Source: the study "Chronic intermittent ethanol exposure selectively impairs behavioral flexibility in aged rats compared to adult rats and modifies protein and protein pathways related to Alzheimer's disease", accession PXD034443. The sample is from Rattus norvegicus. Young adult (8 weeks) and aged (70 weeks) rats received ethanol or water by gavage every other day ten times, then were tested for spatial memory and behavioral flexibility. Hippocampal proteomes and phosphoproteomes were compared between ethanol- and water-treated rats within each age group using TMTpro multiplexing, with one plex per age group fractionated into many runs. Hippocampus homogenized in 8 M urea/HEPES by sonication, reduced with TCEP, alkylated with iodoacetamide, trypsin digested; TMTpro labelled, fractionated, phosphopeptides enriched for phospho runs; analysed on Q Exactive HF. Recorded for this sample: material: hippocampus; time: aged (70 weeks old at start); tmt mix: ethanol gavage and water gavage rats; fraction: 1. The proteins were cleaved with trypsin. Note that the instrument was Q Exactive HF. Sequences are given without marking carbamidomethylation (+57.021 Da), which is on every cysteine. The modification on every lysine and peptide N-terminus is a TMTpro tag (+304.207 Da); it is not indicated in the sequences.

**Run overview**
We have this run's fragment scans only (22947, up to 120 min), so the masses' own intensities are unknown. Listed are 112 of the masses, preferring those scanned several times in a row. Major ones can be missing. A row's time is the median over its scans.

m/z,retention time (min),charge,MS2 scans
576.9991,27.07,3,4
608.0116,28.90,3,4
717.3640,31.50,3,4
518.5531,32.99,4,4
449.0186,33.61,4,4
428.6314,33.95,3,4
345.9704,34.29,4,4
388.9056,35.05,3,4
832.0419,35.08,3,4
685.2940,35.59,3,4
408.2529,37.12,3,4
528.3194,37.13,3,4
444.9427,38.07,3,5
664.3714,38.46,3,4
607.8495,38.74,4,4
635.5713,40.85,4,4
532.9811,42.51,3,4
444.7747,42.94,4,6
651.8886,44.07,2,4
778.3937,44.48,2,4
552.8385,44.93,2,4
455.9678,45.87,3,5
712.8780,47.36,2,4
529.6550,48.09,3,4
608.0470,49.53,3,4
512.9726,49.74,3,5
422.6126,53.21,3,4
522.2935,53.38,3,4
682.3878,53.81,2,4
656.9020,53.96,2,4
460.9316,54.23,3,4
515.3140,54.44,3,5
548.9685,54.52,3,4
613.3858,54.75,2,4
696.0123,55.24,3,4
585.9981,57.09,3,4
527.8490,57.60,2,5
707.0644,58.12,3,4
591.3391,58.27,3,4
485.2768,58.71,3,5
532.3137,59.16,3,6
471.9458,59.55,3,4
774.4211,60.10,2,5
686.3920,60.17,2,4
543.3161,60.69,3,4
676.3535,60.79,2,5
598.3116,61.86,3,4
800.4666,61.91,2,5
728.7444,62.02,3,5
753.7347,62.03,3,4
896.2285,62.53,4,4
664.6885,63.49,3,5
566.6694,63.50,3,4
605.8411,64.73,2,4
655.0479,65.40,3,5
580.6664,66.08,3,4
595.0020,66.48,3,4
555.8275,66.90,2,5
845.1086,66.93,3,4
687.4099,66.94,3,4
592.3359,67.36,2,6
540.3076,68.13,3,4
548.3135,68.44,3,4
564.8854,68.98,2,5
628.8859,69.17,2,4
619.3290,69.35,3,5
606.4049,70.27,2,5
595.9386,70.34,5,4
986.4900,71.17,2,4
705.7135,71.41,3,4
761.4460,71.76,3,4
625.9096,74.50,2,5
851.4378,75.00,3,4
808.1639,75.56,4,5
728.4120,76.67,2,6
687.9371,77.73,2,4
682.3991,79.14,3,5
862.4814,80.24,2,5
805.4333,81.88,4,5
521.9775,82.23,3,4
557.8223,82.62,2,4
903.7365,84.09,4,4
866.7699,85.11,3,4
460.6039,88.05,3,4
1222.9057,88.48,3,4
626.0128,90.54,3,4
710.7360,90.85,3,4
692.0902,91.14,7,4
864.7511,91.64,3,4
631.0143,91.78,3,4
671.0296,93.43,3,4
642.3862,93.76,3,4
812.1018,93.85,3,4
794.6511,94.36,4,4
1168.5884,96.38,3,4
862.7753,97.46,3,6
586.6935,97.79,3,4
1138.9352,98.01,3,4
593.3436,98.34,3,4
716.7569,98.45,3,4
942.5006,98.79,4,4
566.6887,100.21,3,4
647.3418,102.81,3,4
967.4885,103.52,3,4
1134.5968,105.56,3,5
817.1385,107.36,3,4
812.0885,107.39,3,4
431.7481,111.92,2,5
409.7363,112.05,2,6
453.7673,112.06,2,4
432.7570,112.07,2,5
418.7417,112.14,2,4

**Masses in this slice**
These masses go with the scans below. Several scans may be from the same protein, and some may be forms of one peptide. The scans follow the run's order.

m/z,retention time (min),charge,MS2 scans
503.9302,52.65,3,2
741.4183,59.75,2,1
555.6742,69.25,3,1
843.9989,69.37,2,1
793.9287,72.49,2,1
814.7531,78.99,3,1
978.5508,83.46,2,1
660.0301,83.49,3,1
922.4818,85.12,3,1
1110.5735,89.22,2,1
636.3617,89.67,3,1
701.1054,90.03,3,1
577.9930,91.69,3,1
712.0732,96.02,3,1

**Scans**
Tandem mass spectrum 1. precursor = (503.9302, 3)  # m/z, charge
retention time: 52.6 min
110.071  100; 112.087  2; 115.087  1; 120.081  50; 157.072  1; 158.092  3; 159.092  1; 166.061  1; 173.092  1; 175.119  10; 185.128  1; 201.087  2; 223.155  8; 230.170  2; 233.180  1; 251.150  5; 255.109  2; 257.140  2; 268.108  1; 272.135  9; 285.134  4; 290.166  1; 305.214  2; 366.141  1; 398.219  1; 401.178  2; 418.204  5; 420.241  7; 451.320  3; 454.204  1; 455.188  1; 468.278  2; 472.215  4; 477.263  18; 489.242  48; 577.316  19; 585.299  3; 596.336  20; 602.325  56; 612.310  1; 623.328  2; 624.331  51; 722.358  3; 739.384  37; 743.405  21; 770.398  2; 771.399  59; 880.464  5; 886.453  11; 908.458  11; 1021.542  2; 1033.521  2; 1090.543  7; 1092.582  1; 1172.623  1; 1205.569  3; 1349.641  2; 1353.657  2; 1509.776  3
Peptide call: DGFFHIAENR
Posterior probability: 0.99
Peak annotations: imm(H) at 110.071, b4 at 771.399, y5 at 602.325, b3 at 624.331, imm(F) at 120.081, y4 at 489.242, y6 at 739.384, a4 at 743.405, a3 at 596.336, b2 at 477.263, y7 at 886.453, b5 at 908.458, y1 at 175.119, y2-NH3 at 272.135, int(HI-CO) at 223.155, b1 at 420.241, y9 at 1090.543, a5 at 880.464, y3 at 418.204, int(HI) at 251.150, int(FH) at 285.134, y4-NH3 at 472.215, y5-NH3 at 585.299, p at 1509.776, y1-NH3 at 158.092, y6-NH3 at 722.358, int(FH-CO) at 257.140, imm(R-NH3) at 112.087, tag ion at 305.214, y8 at 1033.521, b6 at 1021.542, y3-NH3 at 401.178, int(AE) at 201.087, int(IA) at 185.128, int(FHI) at 398.219, b7 at 1092.582, int(AE-CO) at 173.092

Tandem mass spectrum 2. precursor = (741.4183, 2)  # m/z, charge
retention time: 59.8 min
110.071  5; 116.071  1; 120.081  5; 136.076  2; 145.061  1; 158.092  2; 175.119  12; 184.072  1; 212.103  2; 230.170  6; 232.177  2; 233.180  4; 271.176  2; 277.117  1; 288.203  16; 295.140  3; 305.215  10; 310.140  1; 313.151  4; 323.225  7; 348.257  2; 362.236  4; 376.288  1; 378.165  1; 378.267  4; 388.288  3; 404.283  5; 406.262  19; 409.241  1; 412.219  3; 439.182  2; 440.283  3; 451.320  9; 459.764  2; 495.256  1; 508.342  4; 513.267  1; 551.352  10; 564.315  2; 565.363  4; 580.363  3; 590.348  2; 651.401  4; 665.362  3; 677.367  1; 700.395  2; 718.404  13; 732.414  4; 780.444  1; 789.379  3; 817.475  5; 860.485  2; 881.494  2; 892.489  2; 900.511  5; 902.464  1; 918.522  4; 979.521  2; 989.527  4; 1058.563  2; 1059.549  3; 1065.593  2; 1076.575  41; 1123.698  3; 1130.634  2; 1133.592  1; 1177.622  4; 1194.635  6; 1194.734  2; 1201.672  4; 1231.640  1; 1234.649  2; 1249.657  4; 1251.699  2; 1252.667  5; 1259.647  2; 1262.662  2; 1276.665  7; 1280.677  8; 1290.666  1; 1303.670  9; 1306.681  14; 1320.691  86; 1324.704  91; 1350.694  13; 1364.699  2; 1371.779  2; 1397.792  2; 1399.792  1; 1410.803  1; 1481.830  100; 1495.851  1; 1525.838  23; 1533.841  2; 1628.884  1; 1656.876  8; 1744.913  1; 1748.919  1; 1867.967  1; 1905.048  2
Peptide call: TPSQVTFEIR
Posterior probability: 0.99
Peak annotations: p at 1481.830, y9 at 1076.575, b1 at 406.262, y2 at 288.203, b4 at 718.404, y1 at 175.119, tag ion at 305.215, b8 at 1194.635, b6-H2O at 900.511, imm(F) at 120.081, b5 at 817.475, a1 at 378.267, p-H2O++ at 732.414, b6 at 918.522, int(PSQ) at 313.151, int(PSQ-H2O) at 295.140, y5 at 665.362, y9-NH3 at 1059.549, int(PSQV) at 412.219, y2-NH3 at 271.176, y8 at 979.521, y1-NH3 at 158.092, y4 at 564.315, b7 at 1065.593, y7 at 892.489, y9-H2O at 1058.563, b3 at 590.348, b4-H2O at 700.395, int(PSQVT) at 513.267, int(TFE) at 378.165

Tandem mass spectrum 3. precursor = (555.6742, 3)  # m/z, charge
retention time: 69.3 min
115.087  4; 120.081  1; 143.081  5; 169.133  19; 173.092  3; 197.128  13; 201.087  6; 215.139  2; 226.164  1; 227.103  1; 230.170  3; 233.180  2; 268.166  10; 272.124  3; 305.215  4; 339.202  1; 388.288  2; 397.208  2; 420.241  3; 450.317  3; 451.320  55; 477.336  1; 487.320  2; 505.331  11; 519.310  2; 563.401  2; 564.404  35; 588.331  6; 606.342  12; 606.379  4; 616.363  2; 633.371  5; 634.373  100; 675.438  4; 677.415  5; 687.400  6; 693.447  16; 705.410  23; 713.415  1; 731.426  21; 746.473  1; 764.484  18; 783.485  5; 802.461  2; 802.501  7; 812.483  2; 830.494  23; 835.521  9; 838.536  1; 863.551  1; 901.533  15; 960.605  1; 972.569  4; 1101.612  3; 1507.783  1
Peptide call: DVSVPVAEIK
Posterior probability: 0.99
Peak annotations: y1 at 451.320, y2 at 564.404, b4 at 705.410, int(VP-CO) at 169.133, y4 at 764.484, y3 at 693.447, b6 at 901.533, int(VP) at 197.128, b3 at 606.342, int(PVA) at 268.166, b3-H2O at 588.331, b4-H2O at 687.400, int(AE) at 201.087, a4 at 677.415, y3-H2O at 675.438, b7 at 972.569, tag ion at 305.215, int(AE-CO) at 173.092, b8 at 1101.612, b1 at 420.241, b2 at 519.310, int(PVAE) at 397.208, b5 at 802.461, y6 at 960.605, y5 at 863.551, y4-H2O at 746.473, y1++ at 226.164

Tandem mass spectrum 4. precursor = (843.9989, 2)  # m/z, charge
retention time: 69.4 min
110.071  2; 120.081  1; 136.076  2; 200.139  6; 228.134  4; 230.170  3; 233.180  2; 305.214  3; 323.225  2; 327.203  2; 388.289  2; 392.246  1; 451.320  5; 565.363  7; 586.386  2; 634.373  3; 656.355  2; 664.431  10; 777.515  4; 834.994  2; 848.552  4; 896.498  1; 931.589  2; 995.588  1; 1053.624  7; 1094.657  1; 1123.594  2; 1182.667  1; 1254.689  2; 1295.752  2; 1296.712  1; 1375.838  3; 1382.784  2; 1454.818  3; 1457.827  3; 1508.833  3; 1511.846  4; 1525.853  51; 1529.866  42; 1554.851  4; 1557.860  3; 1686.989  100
Peptide call: DVSVPVAEIK and a sodium ion in place of a proton (+21.982 Da), position not fixed by the fragments
Posterior probability: 0.25
Could also be: SSRRMLSNK, probability 0.25; something else, probability 0.50
The fragments do not clearly separate these candidates.
Peak annotations for the leading candidate: p at 1686.989, y1 at 451.320, tag ion at 305.214, y9++ at 634.373, b8 at 1123.594, p-H2O++ at 834.994, a1 at 392.246

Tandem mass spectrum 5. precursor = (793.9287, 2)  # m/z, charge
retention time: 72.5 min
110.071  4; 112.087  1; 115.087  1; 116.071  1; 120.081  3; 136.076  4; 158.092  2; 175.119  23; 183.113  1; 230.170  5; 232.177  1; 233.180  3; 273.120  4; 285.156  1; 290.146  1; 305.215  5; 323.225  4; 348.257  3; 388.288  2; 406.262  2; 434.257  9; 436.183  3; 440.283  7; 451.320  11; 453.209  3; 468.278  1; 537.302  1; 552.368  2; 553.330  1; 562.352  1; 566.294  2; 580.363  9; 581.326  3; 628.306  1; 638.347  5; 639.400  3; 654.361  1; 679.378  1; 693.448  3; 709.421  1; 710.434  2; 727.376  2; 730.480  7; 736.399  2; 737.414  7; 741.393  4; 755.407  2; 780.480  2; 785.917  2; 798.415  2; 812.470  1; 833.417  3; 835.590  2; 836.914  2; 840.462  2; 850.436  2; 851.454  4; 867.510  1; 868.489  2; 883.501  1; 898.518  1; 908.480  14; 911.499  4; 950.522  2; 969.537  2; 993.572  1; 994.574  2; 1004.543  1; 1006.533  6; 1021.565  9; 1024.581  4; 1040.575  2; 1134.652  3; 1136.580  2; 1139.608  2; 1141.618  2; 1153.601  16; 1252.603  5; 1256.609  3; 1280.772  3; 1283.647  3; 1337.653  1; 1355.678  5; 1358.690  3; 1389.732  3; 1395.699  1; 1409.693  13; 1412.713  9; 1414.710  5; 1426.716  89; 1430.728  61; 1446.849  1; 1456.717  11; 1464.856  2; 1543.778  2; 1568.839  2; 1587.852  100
Peptide call: EFGVNGLIYDR
Posterior probability: 0.99
Peak annotations: y1 at 175.119, y10 at 1153.601, b6 at 908.480, b7 at 1021.565, b1 at 434.257, b4 at 737.414, y9 at 1006.533, b3 at 638.347, tag ion at 305.215, b5 at 851.454, y2-NH3 at 273.120, imm(Y) at 136.076, y3-NH3 at 436.183, y7-NH3 at 833.417, b8 at 1134.652, imm(F) at 120.081, b2 at 581.326, y3 at 453.209, y6 at 736.399, a1 at 406.262, y4 at 566.294, y1-NH3 at 158.092, y10-NH3 at 1136.580, y7 at 850.436, imm(R-NH3) at 112.087, int(NGL) at 285.156, y5 at 679.378, a4 at 709.421, a7 at 993.572, y2 at 290.146, a2 at 553.330, b7-NH3 at 1004.543

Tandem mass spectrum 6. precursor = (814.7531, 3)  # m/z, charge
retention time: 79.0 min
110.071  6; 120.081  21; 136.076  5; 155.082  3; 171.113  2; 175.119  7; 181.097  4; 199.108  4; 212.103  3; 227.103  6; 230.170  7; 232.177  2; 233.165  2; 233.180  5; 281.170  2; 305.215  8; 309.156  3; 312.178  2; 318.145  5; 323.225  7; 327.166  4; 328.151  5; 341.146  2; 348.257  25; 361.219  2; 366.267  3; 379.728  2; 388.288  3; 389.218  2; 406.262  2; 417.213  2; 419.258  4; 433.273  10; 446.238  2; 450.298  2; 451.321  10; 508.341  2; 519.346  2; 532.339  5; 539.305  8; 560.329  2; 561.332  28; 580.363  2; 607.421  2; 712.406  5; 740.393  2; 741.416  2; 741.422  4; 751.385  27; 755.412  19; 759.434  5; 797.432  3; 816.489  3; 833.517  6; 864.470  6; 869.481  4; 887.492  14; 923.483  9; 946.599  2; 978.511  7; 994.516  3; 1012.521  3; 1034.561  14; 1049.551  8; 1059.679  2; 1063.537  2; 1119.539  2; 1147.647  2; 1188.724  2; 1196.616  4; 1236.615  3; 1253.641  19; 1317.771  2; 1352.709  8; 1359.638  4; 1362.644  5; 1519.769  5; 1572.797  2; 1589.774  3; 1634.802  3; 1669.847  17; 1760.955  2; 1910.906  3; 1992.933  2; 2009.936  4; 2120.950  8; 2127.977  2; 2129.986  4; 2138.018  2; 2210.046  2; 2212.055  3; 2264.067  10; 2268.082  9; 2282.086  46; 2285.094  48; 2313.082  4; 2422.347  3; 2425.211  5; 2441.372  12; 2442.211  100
Peptide call: not identified

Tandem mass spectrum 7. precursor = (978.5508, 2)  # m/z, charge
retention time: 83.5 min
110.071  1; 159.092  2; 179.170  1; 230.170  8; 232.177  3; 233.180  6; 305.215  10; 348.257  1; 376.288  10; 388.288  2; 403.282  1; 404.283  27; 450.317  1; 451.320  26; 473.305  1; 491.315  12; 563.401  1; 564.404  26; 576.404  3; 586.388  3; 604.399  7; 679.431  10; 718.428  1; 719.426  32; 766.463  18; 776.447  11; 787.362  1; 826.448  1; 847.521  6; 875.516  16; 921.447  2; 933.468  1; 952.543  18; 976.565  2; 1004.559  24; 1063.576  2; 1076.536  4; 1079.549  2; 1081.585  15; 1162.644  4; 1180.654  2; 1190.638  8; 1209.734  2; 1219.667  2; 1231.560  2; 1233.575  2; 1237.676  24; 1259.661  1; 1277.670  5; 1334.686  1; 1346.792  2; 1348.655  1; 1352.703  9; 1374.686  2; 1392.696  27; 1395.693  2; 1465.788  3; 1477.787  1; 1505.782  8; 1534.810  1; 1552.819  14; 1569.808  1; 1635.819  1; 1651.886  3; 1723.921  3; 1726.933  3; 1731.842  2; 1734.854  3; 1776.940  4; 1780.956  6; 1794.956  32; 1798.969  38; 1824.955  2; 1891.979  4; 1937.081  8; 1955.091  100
Peptide call: VSIDGVEWSDIK
Posterior probability: 0.99
Peak annotations: b4 at 719.426, b10 at 1392.696, b1 at 404.283, y1 at 451.320, y2 at 564.404, y8 at 1237.676, b7 at 1004.559, y5 at 952.543, y4 at 766.463, b6 at 875.516, y6 at 1081.585, y11 at 1552.819, b2 at 491.315, b5 at 776.447, tag ion at 305.215, y3 at 679.431, a1 at 376.288, y9 at 1352.703, b8 at 1190.638, b11 at 1505.782, b3 at 604.399, a6 at 847.521, b9 at 1277.670, y7-H2O at 1162.644, a3 at 576.404, y10 at 1465.788, b3-H2O at 586.388, b10-H2O at 1374.686, y6-H2O at 1063.576, y7 at 1180.654, imm(W) at 159.092, a7 at 976.565, y8-H2O at 1219.667, y11-H2O at 1534.810, b2-H2O at 473.305, a11 at 1477.787, y9-H2O at 1334.686, b9-H2O at 1259.661

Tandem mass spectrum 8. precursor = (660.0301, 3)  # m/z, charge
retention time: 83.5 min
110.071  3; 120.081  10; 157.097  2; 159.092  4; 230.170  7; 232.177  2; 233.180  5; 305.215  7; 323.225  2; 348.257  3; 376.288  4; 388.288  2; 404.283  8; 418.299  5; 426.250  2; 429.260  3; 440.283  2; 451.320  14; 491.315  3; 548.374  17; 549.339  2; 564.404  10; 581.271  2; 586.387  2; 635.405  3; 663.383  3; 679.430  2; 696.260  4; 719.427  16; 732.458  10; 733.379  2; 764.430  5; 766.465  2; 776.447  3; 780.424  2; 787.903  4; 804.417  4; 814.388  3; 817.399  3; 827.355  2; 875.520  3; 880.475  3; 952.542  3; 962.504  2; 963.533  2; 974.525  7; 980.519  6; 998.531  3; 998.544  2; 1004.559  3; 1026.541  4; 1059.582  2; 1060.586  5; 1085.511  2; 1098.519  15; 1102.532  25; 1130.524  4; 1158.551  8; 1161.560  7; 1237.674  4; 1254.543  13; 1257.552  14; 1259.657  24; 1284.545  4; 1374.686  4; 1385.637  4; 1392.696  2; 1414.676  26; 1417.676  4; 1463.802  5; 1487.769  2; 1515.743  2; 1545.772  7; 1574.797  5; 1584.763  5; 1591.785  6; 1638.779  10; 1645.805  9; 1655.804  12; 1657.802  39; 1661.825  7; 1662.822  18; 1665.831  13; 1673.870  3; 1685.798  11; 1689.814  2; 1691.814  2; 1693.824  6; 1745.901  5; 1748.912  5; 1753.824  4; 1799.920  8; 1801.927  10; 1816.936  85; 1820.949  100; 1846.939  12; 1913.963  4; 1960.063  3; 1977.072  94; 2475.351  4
Relative to scan 7, the neutral mass is about 21.98 Da heavier. Shared peaks include that scan's b4, b5, b6, y1, y2, y3, y4 and y5. Shifted by that mass: scan 7's b7 to 1026.541, b10 to 1414.676, y8 to 1259.657, y9 to 1374.686, y10 to 1487.769.
Peptide call: VSIDGVEWSDIK with a sodium ion in place of a proton (+21.982 Da); the site is not settled
Posterior probability: 0.90
Peak annotations: b10 at 1414.676, y8 at 1259.657, b4 at 719.427, y1 at 451.320, y2 at 564.404, b1 at 404.283, tag ion at 305.215, y11 at 1574.797, b7 at 1026.541, imm(W) at 159.092, a1 at 376.288, y11++ at 787.903, y9 at 1374.686, b5 at 776.447, b2 at 491.315, y5 at 952.542, b6 at 875.520, y10 at 1487.769, a7 at 998.544, y4 at 766.465, b3-H2O at 586.387, y3 at 679.430

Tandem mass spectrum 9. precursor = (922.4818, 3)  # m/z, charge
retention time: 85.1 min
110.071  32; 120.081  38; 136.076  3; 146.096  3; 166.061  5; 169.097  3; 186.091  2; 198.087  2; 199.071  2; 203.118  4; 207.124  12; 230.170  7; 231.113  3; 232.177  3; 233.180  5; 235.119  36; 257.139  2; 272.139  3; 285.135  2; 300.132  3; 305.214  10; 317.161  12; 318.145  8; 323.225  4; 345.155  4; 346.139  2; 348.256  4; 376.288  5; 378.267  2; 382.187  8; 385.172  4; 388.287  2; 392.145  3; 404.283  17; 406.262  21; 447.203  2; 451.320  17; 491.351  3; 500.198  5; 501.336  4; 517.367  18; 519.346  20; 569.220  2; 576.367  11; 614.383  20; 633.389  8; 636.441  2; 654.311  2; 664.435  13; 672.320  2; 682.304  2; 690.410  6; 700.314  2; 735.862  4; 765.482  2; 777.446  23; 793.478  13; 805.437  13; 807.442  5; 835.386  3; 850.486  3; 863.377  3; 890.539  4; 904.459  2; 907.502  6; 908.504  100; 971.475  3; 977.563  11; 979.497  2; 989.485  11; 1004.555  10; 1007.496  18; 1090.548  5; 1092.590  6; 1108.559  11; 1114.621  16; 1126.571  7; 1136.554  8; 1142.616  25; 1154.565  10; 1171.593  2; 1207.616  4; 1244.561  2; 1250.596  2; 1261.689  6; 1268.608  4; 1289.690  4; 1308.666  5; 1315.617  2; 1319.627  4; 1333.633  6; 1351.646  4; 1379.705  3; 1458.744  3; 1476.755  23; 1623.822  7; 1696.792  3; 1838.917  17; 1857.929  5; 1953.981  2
Peptide call: VLFEDPHFPATDDSLYYK
Posterior probability: 0.99
Peak annotations: b5 at 908.504, imm(F) at 120.081, int(PH) at 235.119, imm(H) at 110.071, b7 at 1142.616, y10 at 1476.755, y3 at 777.446, y2 at 614.383, b2 at 517.367, y1 at 451.320, b1 at 404.283, a7 at 1114.621, b4 at 793.478, b3 at 664.435, int(PH-CO) at 207.124, y5 at 977.563, tag ion at 305.214, int(PHF) at 382.187, y11 at 1623.822, y6 at 1092.590, a8 at 1261.689, a1 at 376.288, y13 at 1857.929, y8 at 1308.666, int(PATDD) at 500.198, y4 at 890.539, y7 at 1207.616, b8 at 1289.690, int(PATD) at 385.172, y9 at 1379.705, imm(Y) at 136.076, y10-H2O at 1458.744, int(FED) at 392.145, int(PA) at 169.097, int(HF) at 285.135, int(HF-CO) at 257.139, a3 at 636.441, a4 at 765.482

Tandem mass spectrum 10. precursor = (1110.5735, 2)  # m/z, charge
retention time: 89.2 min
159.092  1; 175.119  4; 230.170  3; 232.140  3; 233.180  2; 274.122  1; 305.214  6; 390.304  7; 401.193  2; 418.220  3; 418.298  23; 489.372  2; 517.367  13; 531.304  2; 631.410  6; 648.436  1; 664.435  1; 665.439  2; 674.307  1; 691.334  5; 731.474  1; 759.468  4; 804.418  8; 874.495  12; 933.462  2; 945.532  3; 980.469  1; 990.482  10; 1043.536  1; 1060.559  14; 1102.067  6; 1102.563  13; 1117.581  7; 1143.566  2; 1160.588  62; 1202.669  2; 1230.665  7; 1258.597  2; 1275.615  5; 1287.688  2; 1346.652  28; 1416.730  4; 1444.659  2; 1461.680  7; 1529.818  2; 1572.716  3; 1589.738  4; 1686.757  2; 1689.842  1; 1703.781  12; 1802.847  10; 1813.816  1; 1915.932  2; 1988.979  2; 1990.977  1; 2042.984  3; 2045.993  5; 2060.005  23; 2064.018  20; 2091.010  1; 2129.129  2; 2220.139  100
Peptide call: LVNQDADGIGEICLWGR
Posterior probability: 0.99
Peak annotations: p at 2220.139, y10 at 1160.588, y12 at 1346.652, b1 at 418.298, b7 at 1060.559, p-NH3++ M+1 at 1102.563, b2 at 517.367, b5 at 874.495, y15 at 1703.781, y16 at 1802.847, y8 at 990.482, y6 at 804.418, a1 at 390.304, y13 at 1461.680, b9 at 1230.665, b8 at 1117.581, tag ion at 305.214, b3 at 631.410, p-NH3++ at 1102.067, y11 at 1275.615, y5 at 691.334, b4 at 759.468, y14 at 1589.738, b11 at 1416.730, y1 at 175.119, b6 at 945.532, y3 at 418.220, y2 at 232.140, y14-NH3 at 1572.716, y4 at 531.304, y15-NH3 at 1686.757, a9 at 1202.669, b10 at 1287.688, y11-NH3 at 1258.597, b12 at 1529.818, a2 at 489.372, y10-NH3 at 1143.566, y3-NH3 at 401.193, y7 at 933.462, y13-NH3 at 1444.659, b7-NH3 at 1043.536, imm(W) at 159.092, a4 at 731.474, int(IC) at 274.122, y5-NH3 at 674.307, b13 at 1689.842

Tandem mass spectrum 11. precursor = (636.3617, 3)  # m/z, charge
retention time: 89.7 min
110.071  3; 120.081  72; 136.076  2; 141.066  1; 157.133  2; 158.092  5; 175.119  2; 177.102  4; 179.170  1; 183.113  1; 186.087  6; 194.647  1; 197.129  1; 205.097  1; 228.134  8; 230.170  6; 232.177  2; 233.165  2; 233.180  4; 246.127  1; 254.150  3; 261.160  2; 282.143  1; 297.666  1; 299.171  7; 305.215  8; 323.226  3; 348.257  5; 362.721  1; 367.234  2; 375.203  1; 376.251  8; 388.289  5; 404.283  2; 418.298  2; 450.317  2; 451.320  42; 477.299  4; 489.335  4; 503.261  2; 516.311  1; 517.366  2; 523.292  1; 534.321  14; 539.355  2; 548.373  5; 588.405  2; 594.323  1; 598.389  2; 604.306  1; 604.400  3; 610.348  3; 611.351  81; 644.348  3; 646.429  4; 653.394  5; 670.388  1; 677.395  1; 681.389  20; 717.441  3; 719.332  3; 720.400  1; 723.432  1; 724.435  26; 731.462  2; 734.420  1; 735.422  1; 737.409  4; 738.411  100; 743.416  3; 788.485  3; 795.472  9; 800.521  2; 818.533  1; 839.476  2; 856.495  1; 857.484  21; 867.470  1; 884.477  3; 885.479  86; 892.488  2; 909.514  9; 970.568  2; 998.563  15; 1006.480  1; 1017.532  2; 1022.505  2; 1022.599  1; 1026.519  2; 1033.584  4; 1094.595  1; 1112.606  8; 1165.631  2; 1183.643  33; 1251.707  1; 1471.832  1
Peptide call: ATGFGFLNALCK
Posterior probability: 0.99
Peak annotations: b5 at 738.411, b6 at 885.479, y2 at 611.351, imm(F) at 120.081, y1 at 451.320, b9 at 1183.643, y3 at 724.435, a6 at 857.484, b4 at 681.389, b7 at 998.563, b3 at 534.321, y5 at 909.514, y4 at 795.472, tag ion at 305.215, b1 at 376.251, int(LN) at 228.134, b8 at 1112.606, int(LNA) at 299.171, int(NA) at 186.087, a1 at 348.257, int(NA-CO) at 158.092, a4 at 653.394, b2 at 477.299, int(GF-CO) at 177.102, a7 at 970.568, int(FL-CO) at 233.165, y5-NH3 at 892.488, b9-H2O at 1165.631, int(FL) at 261.160, y3++ at 362.721, y2-NH3 at 594.323, b8-H2O at 1094.595, b3-H2O at 516.311, int(FLN) at 375.203, b6-H2O at 867.470, int(GF) at 205.097, y2-NH3++ at 297.666, b5-H2O at 720.400, y6 at 1022.599
Probable second peptide in the scan: LAVEALSSLDGDLSGR, 3+, precursor 636.35. Ions: y1 at 175.119, b2 at 489.335, b3 at 588.405, y6 at 604.306, y7 at 719.332, b5 at 788.485, y10 at 1006.480

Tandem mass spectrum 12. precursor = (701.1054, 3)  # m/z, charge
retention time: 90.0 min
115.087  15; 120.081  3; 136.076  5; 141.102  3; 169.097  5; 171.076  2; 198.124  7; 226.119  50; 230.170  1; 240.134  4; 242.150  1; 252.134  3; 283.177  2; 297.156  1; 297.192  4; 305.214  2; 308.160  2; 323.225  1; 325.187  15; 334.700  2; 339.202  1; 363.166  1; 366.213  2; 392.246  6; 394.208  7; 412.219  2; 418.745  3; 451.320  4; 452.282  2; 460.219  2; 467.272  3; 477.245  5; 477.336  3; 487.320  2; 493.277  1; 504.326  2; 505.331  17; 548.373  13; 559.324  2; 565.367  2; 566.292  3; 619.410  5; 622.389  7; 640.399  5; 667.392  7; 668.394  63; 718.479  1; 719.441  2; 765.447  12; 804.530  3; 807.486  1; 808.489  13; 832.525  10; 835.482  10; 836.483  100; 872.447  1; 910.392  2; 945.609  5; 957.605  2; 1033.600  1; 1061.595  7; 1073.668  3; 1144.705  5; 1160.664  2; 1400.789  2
Peptide call: FIGPILQAPAAVAPK
Posterior probability: 0.90
Peak annotations: y2 at 548.373, b5 at 832.525, b3 at 622.389, b6 at 945.609, b8 at 1144.705, y3 at 619.410, y1 at 451.320, imm(F) at 120.081, b7 at 1073.668, a5 at 804.530, b2 at 565.367, b1 at 452.282, tag ion at 305.214, b4 at 719.441, y7 at 957.605, y4 at 718.479

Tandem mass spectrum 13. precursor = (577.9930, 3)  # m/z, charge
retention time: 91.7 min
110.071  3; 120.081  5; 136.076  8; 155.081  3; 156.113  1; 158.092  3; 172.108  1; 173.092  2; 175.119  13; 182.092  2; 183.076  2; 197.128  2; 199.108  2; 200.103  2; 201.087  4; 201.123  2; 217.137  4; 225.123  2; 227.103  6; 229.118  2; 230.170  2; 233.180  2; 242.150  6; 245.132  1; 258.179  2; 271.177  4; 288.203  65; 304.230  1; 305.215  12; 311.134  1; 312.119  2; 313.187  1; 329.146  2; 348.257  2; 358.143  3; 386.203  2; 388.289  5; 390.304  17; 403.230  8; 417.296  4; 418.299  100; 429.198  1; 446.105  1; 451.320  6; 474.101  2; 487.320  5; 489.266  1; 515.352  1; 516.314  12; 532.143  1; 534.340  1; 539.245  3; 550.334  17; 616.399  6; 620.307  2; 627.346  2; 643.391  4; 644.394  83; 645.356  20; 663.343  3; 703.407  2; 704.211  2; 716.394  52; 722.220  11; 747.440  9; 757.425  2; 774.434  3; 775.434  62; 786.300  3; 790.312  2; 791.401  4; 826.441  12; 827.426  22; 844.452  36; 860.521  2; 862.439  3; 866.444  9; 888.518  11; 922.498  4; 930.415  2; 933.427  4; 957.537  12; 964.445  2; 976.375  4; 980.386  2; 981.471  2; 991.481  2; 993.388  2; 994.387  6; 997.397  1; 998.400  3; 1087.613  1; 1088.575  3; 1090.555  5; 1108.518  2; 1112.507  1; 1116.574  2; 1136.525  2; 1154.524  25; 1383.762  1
Peptide call: IPEMLQAEIDLR
Posterior probability: 0.99
Peak annotations: b1 at 418.299, b3 at 644.394, y2 at 288.203, b4 at 775.434, y6 at 716.394, y7 at 844.452, y7-NH3 at 827.426, y5 at 645.356, a1 at 390.304, y1 at 175.119, y4 at 516.314, y7-H2O at 826.441, y8 at 957.537, tag ion at 305.215, b5 at 888.518, a4 at 747.440, y3 at 403.230, int(PE) at 227.103, int(LQ) at 242.150, a3 at 616.399, int(ML-CO) at 217.137, y2-NH3 at 271.177, int(AE) at 201.087, y1-NH3 at 158.092, int(PEM) at 358.143, y9 at 1088.575, y5-H2O at 627.346, y3-NH3 at 386.203, int(QA) at 200.103, int(PE-CO) at 199.108, b4-H2O at 757.425, int(AE-H2O) at 183.076, int(QAE) at 329.146, int(ID-CO) at 201.123, int(ID) at 229.118, a5 at 860.521, int(AE-CO) at 173.092, int(QA-CO) at 172.108, int(AEID) at 429.198, b7 at 1087.613, b2 at 515.352, int(ML) at 245.132, int(QAE-H2O) at 311.134, int(LQA) at 313.187

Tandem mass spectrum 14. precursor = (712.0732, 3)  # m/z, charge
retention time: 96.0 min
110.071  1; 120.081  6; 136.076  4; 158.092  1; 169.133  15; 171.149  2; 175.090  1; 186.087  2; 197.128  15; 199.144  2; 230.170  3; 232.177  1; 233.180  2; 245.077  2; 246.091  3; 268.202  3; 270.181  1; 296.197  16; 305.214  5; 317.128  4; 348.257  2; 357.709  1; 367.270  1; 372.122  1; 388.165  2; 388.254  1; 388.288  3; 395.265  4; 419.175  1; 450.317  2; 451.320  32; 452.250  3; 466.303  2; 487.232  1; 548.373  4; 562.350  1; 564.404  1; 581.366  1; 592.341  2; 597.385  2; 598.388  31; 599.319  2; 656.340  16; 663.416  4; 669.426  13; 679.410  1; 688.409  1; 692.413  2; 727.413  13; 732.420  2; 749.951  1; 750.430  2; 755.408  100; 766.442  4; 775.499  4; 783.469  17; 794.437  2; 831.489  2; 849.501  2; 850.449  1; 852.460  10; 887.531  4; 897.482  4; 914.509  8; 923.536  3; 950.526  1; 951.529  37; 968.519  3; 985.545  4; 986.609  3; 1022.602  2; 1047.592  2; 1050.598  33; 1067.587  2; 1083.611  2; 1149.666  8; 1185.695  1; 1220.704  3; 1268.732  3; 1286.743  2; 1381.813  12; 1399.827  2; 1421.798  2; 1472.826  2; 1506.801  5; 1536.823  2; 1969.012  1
Peptide call: M[+15.9949]FGVPVVVAMNAFK
Posterior probability: 0.99
Peak annotations: b4 at 755.408, b6 at 951.529, b7 at 1050.598, y1 at 451.320, y2 at 598.388, y4 at 783.469, b3 at 656.340, int(VPV) at 296.197, int(VP) at 197.128, int(VP-CO) at 169.133, a4 at 727.413, y3 at 669.426, b5 at 852.460, b8 at 1149.666, y5 at 914.509, imm(F) at 120.081, tag ion at 305.214, y6 at 985.545, b6-CH4SO at 887.531, y5-NH3 at 897.482, int(VPVV) at 395.265, y4-NH3 at 766.442, int(AMN) at 317.128, a6 at 923.536, y6-NH3 at 968.519, b1 at 452.250, b9 at 1220.704, int(MN) at 246.091, y8++ at 592.341, b12 at 1536.823, b12-CH4SO at 1472.826, int(VV) at 199.144, y7-NH3 at 1067.587, int(NA) at 186.087, int(PVVVA) at 466.303, int(AMNA) at 388.165, a7 at 1022.602, int(VV-CO) at 171.149, b2 at 599.319, int(NA-CO) at 158.092, int(VVA) at 270.181, y2-NH3 at 581.366

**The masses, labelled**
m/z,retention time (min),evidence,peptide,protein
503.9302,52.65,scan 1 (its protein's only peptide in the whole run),DGFFHIAENR,Vav3 (rests on one peptide)
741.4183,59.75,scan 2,TPSQVTFEIR,Gpcpd1
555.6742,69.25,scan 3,DVSVPVAEIK,Pacs1
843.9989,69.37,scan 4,DVSVPVAEIK with a sodium ion in place of a proton (+21.982 Da) (unlocalised) (only a guess),"Pacs1, if the peptide is right"
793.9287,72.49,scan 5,EFGVNGLIYDR,Gpcpd1
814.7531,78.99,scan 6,no label,-
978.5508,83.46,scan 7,VSIDGVEWSDIK,Pacs1
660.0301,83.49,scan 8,"VSIDGVEWSDIK plus a sodium ion in place of a proton (+21.982 Da), site not determined",Pacs1
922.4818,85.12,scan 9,VLFEDPHFPATDDSLYYK,Capn5
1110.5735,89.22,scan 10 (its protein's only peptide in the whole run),LVNQDADGIGEICLWGR,Acsbg1 (rests on one peptide)
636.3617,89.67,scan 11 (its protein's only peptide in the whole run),ATGFGFLNALCK,Sv2c (rests on one peptide)
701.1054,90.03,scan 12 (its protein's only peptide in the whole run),FIGPILQAPAAVAPK,Cyp4f17 (rests on one peptide)
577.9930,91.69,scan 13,IPEMLQAEIDLR,Arhgef11
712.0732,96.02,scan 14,M[+15.9949]FGVPVVVAMNAFK,Mthfd1

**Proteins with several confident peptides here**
- Scans 2 and 5: 2 peptides of Glycerophosphocholine phosphodiesterase GPCPD1 (Gpcpd1, Q80VJ4). These scans cover residues 2-11 and 600-610 of its 672 residues.
- Scans 3, 7 and 8: 2 peptides of Phosphofurin acidic cluster sorting protein 1 (Pacs1, O88588). These scans cover residues 238-247 and 924-935 of its 961 residues. Scan 4 may belong here too.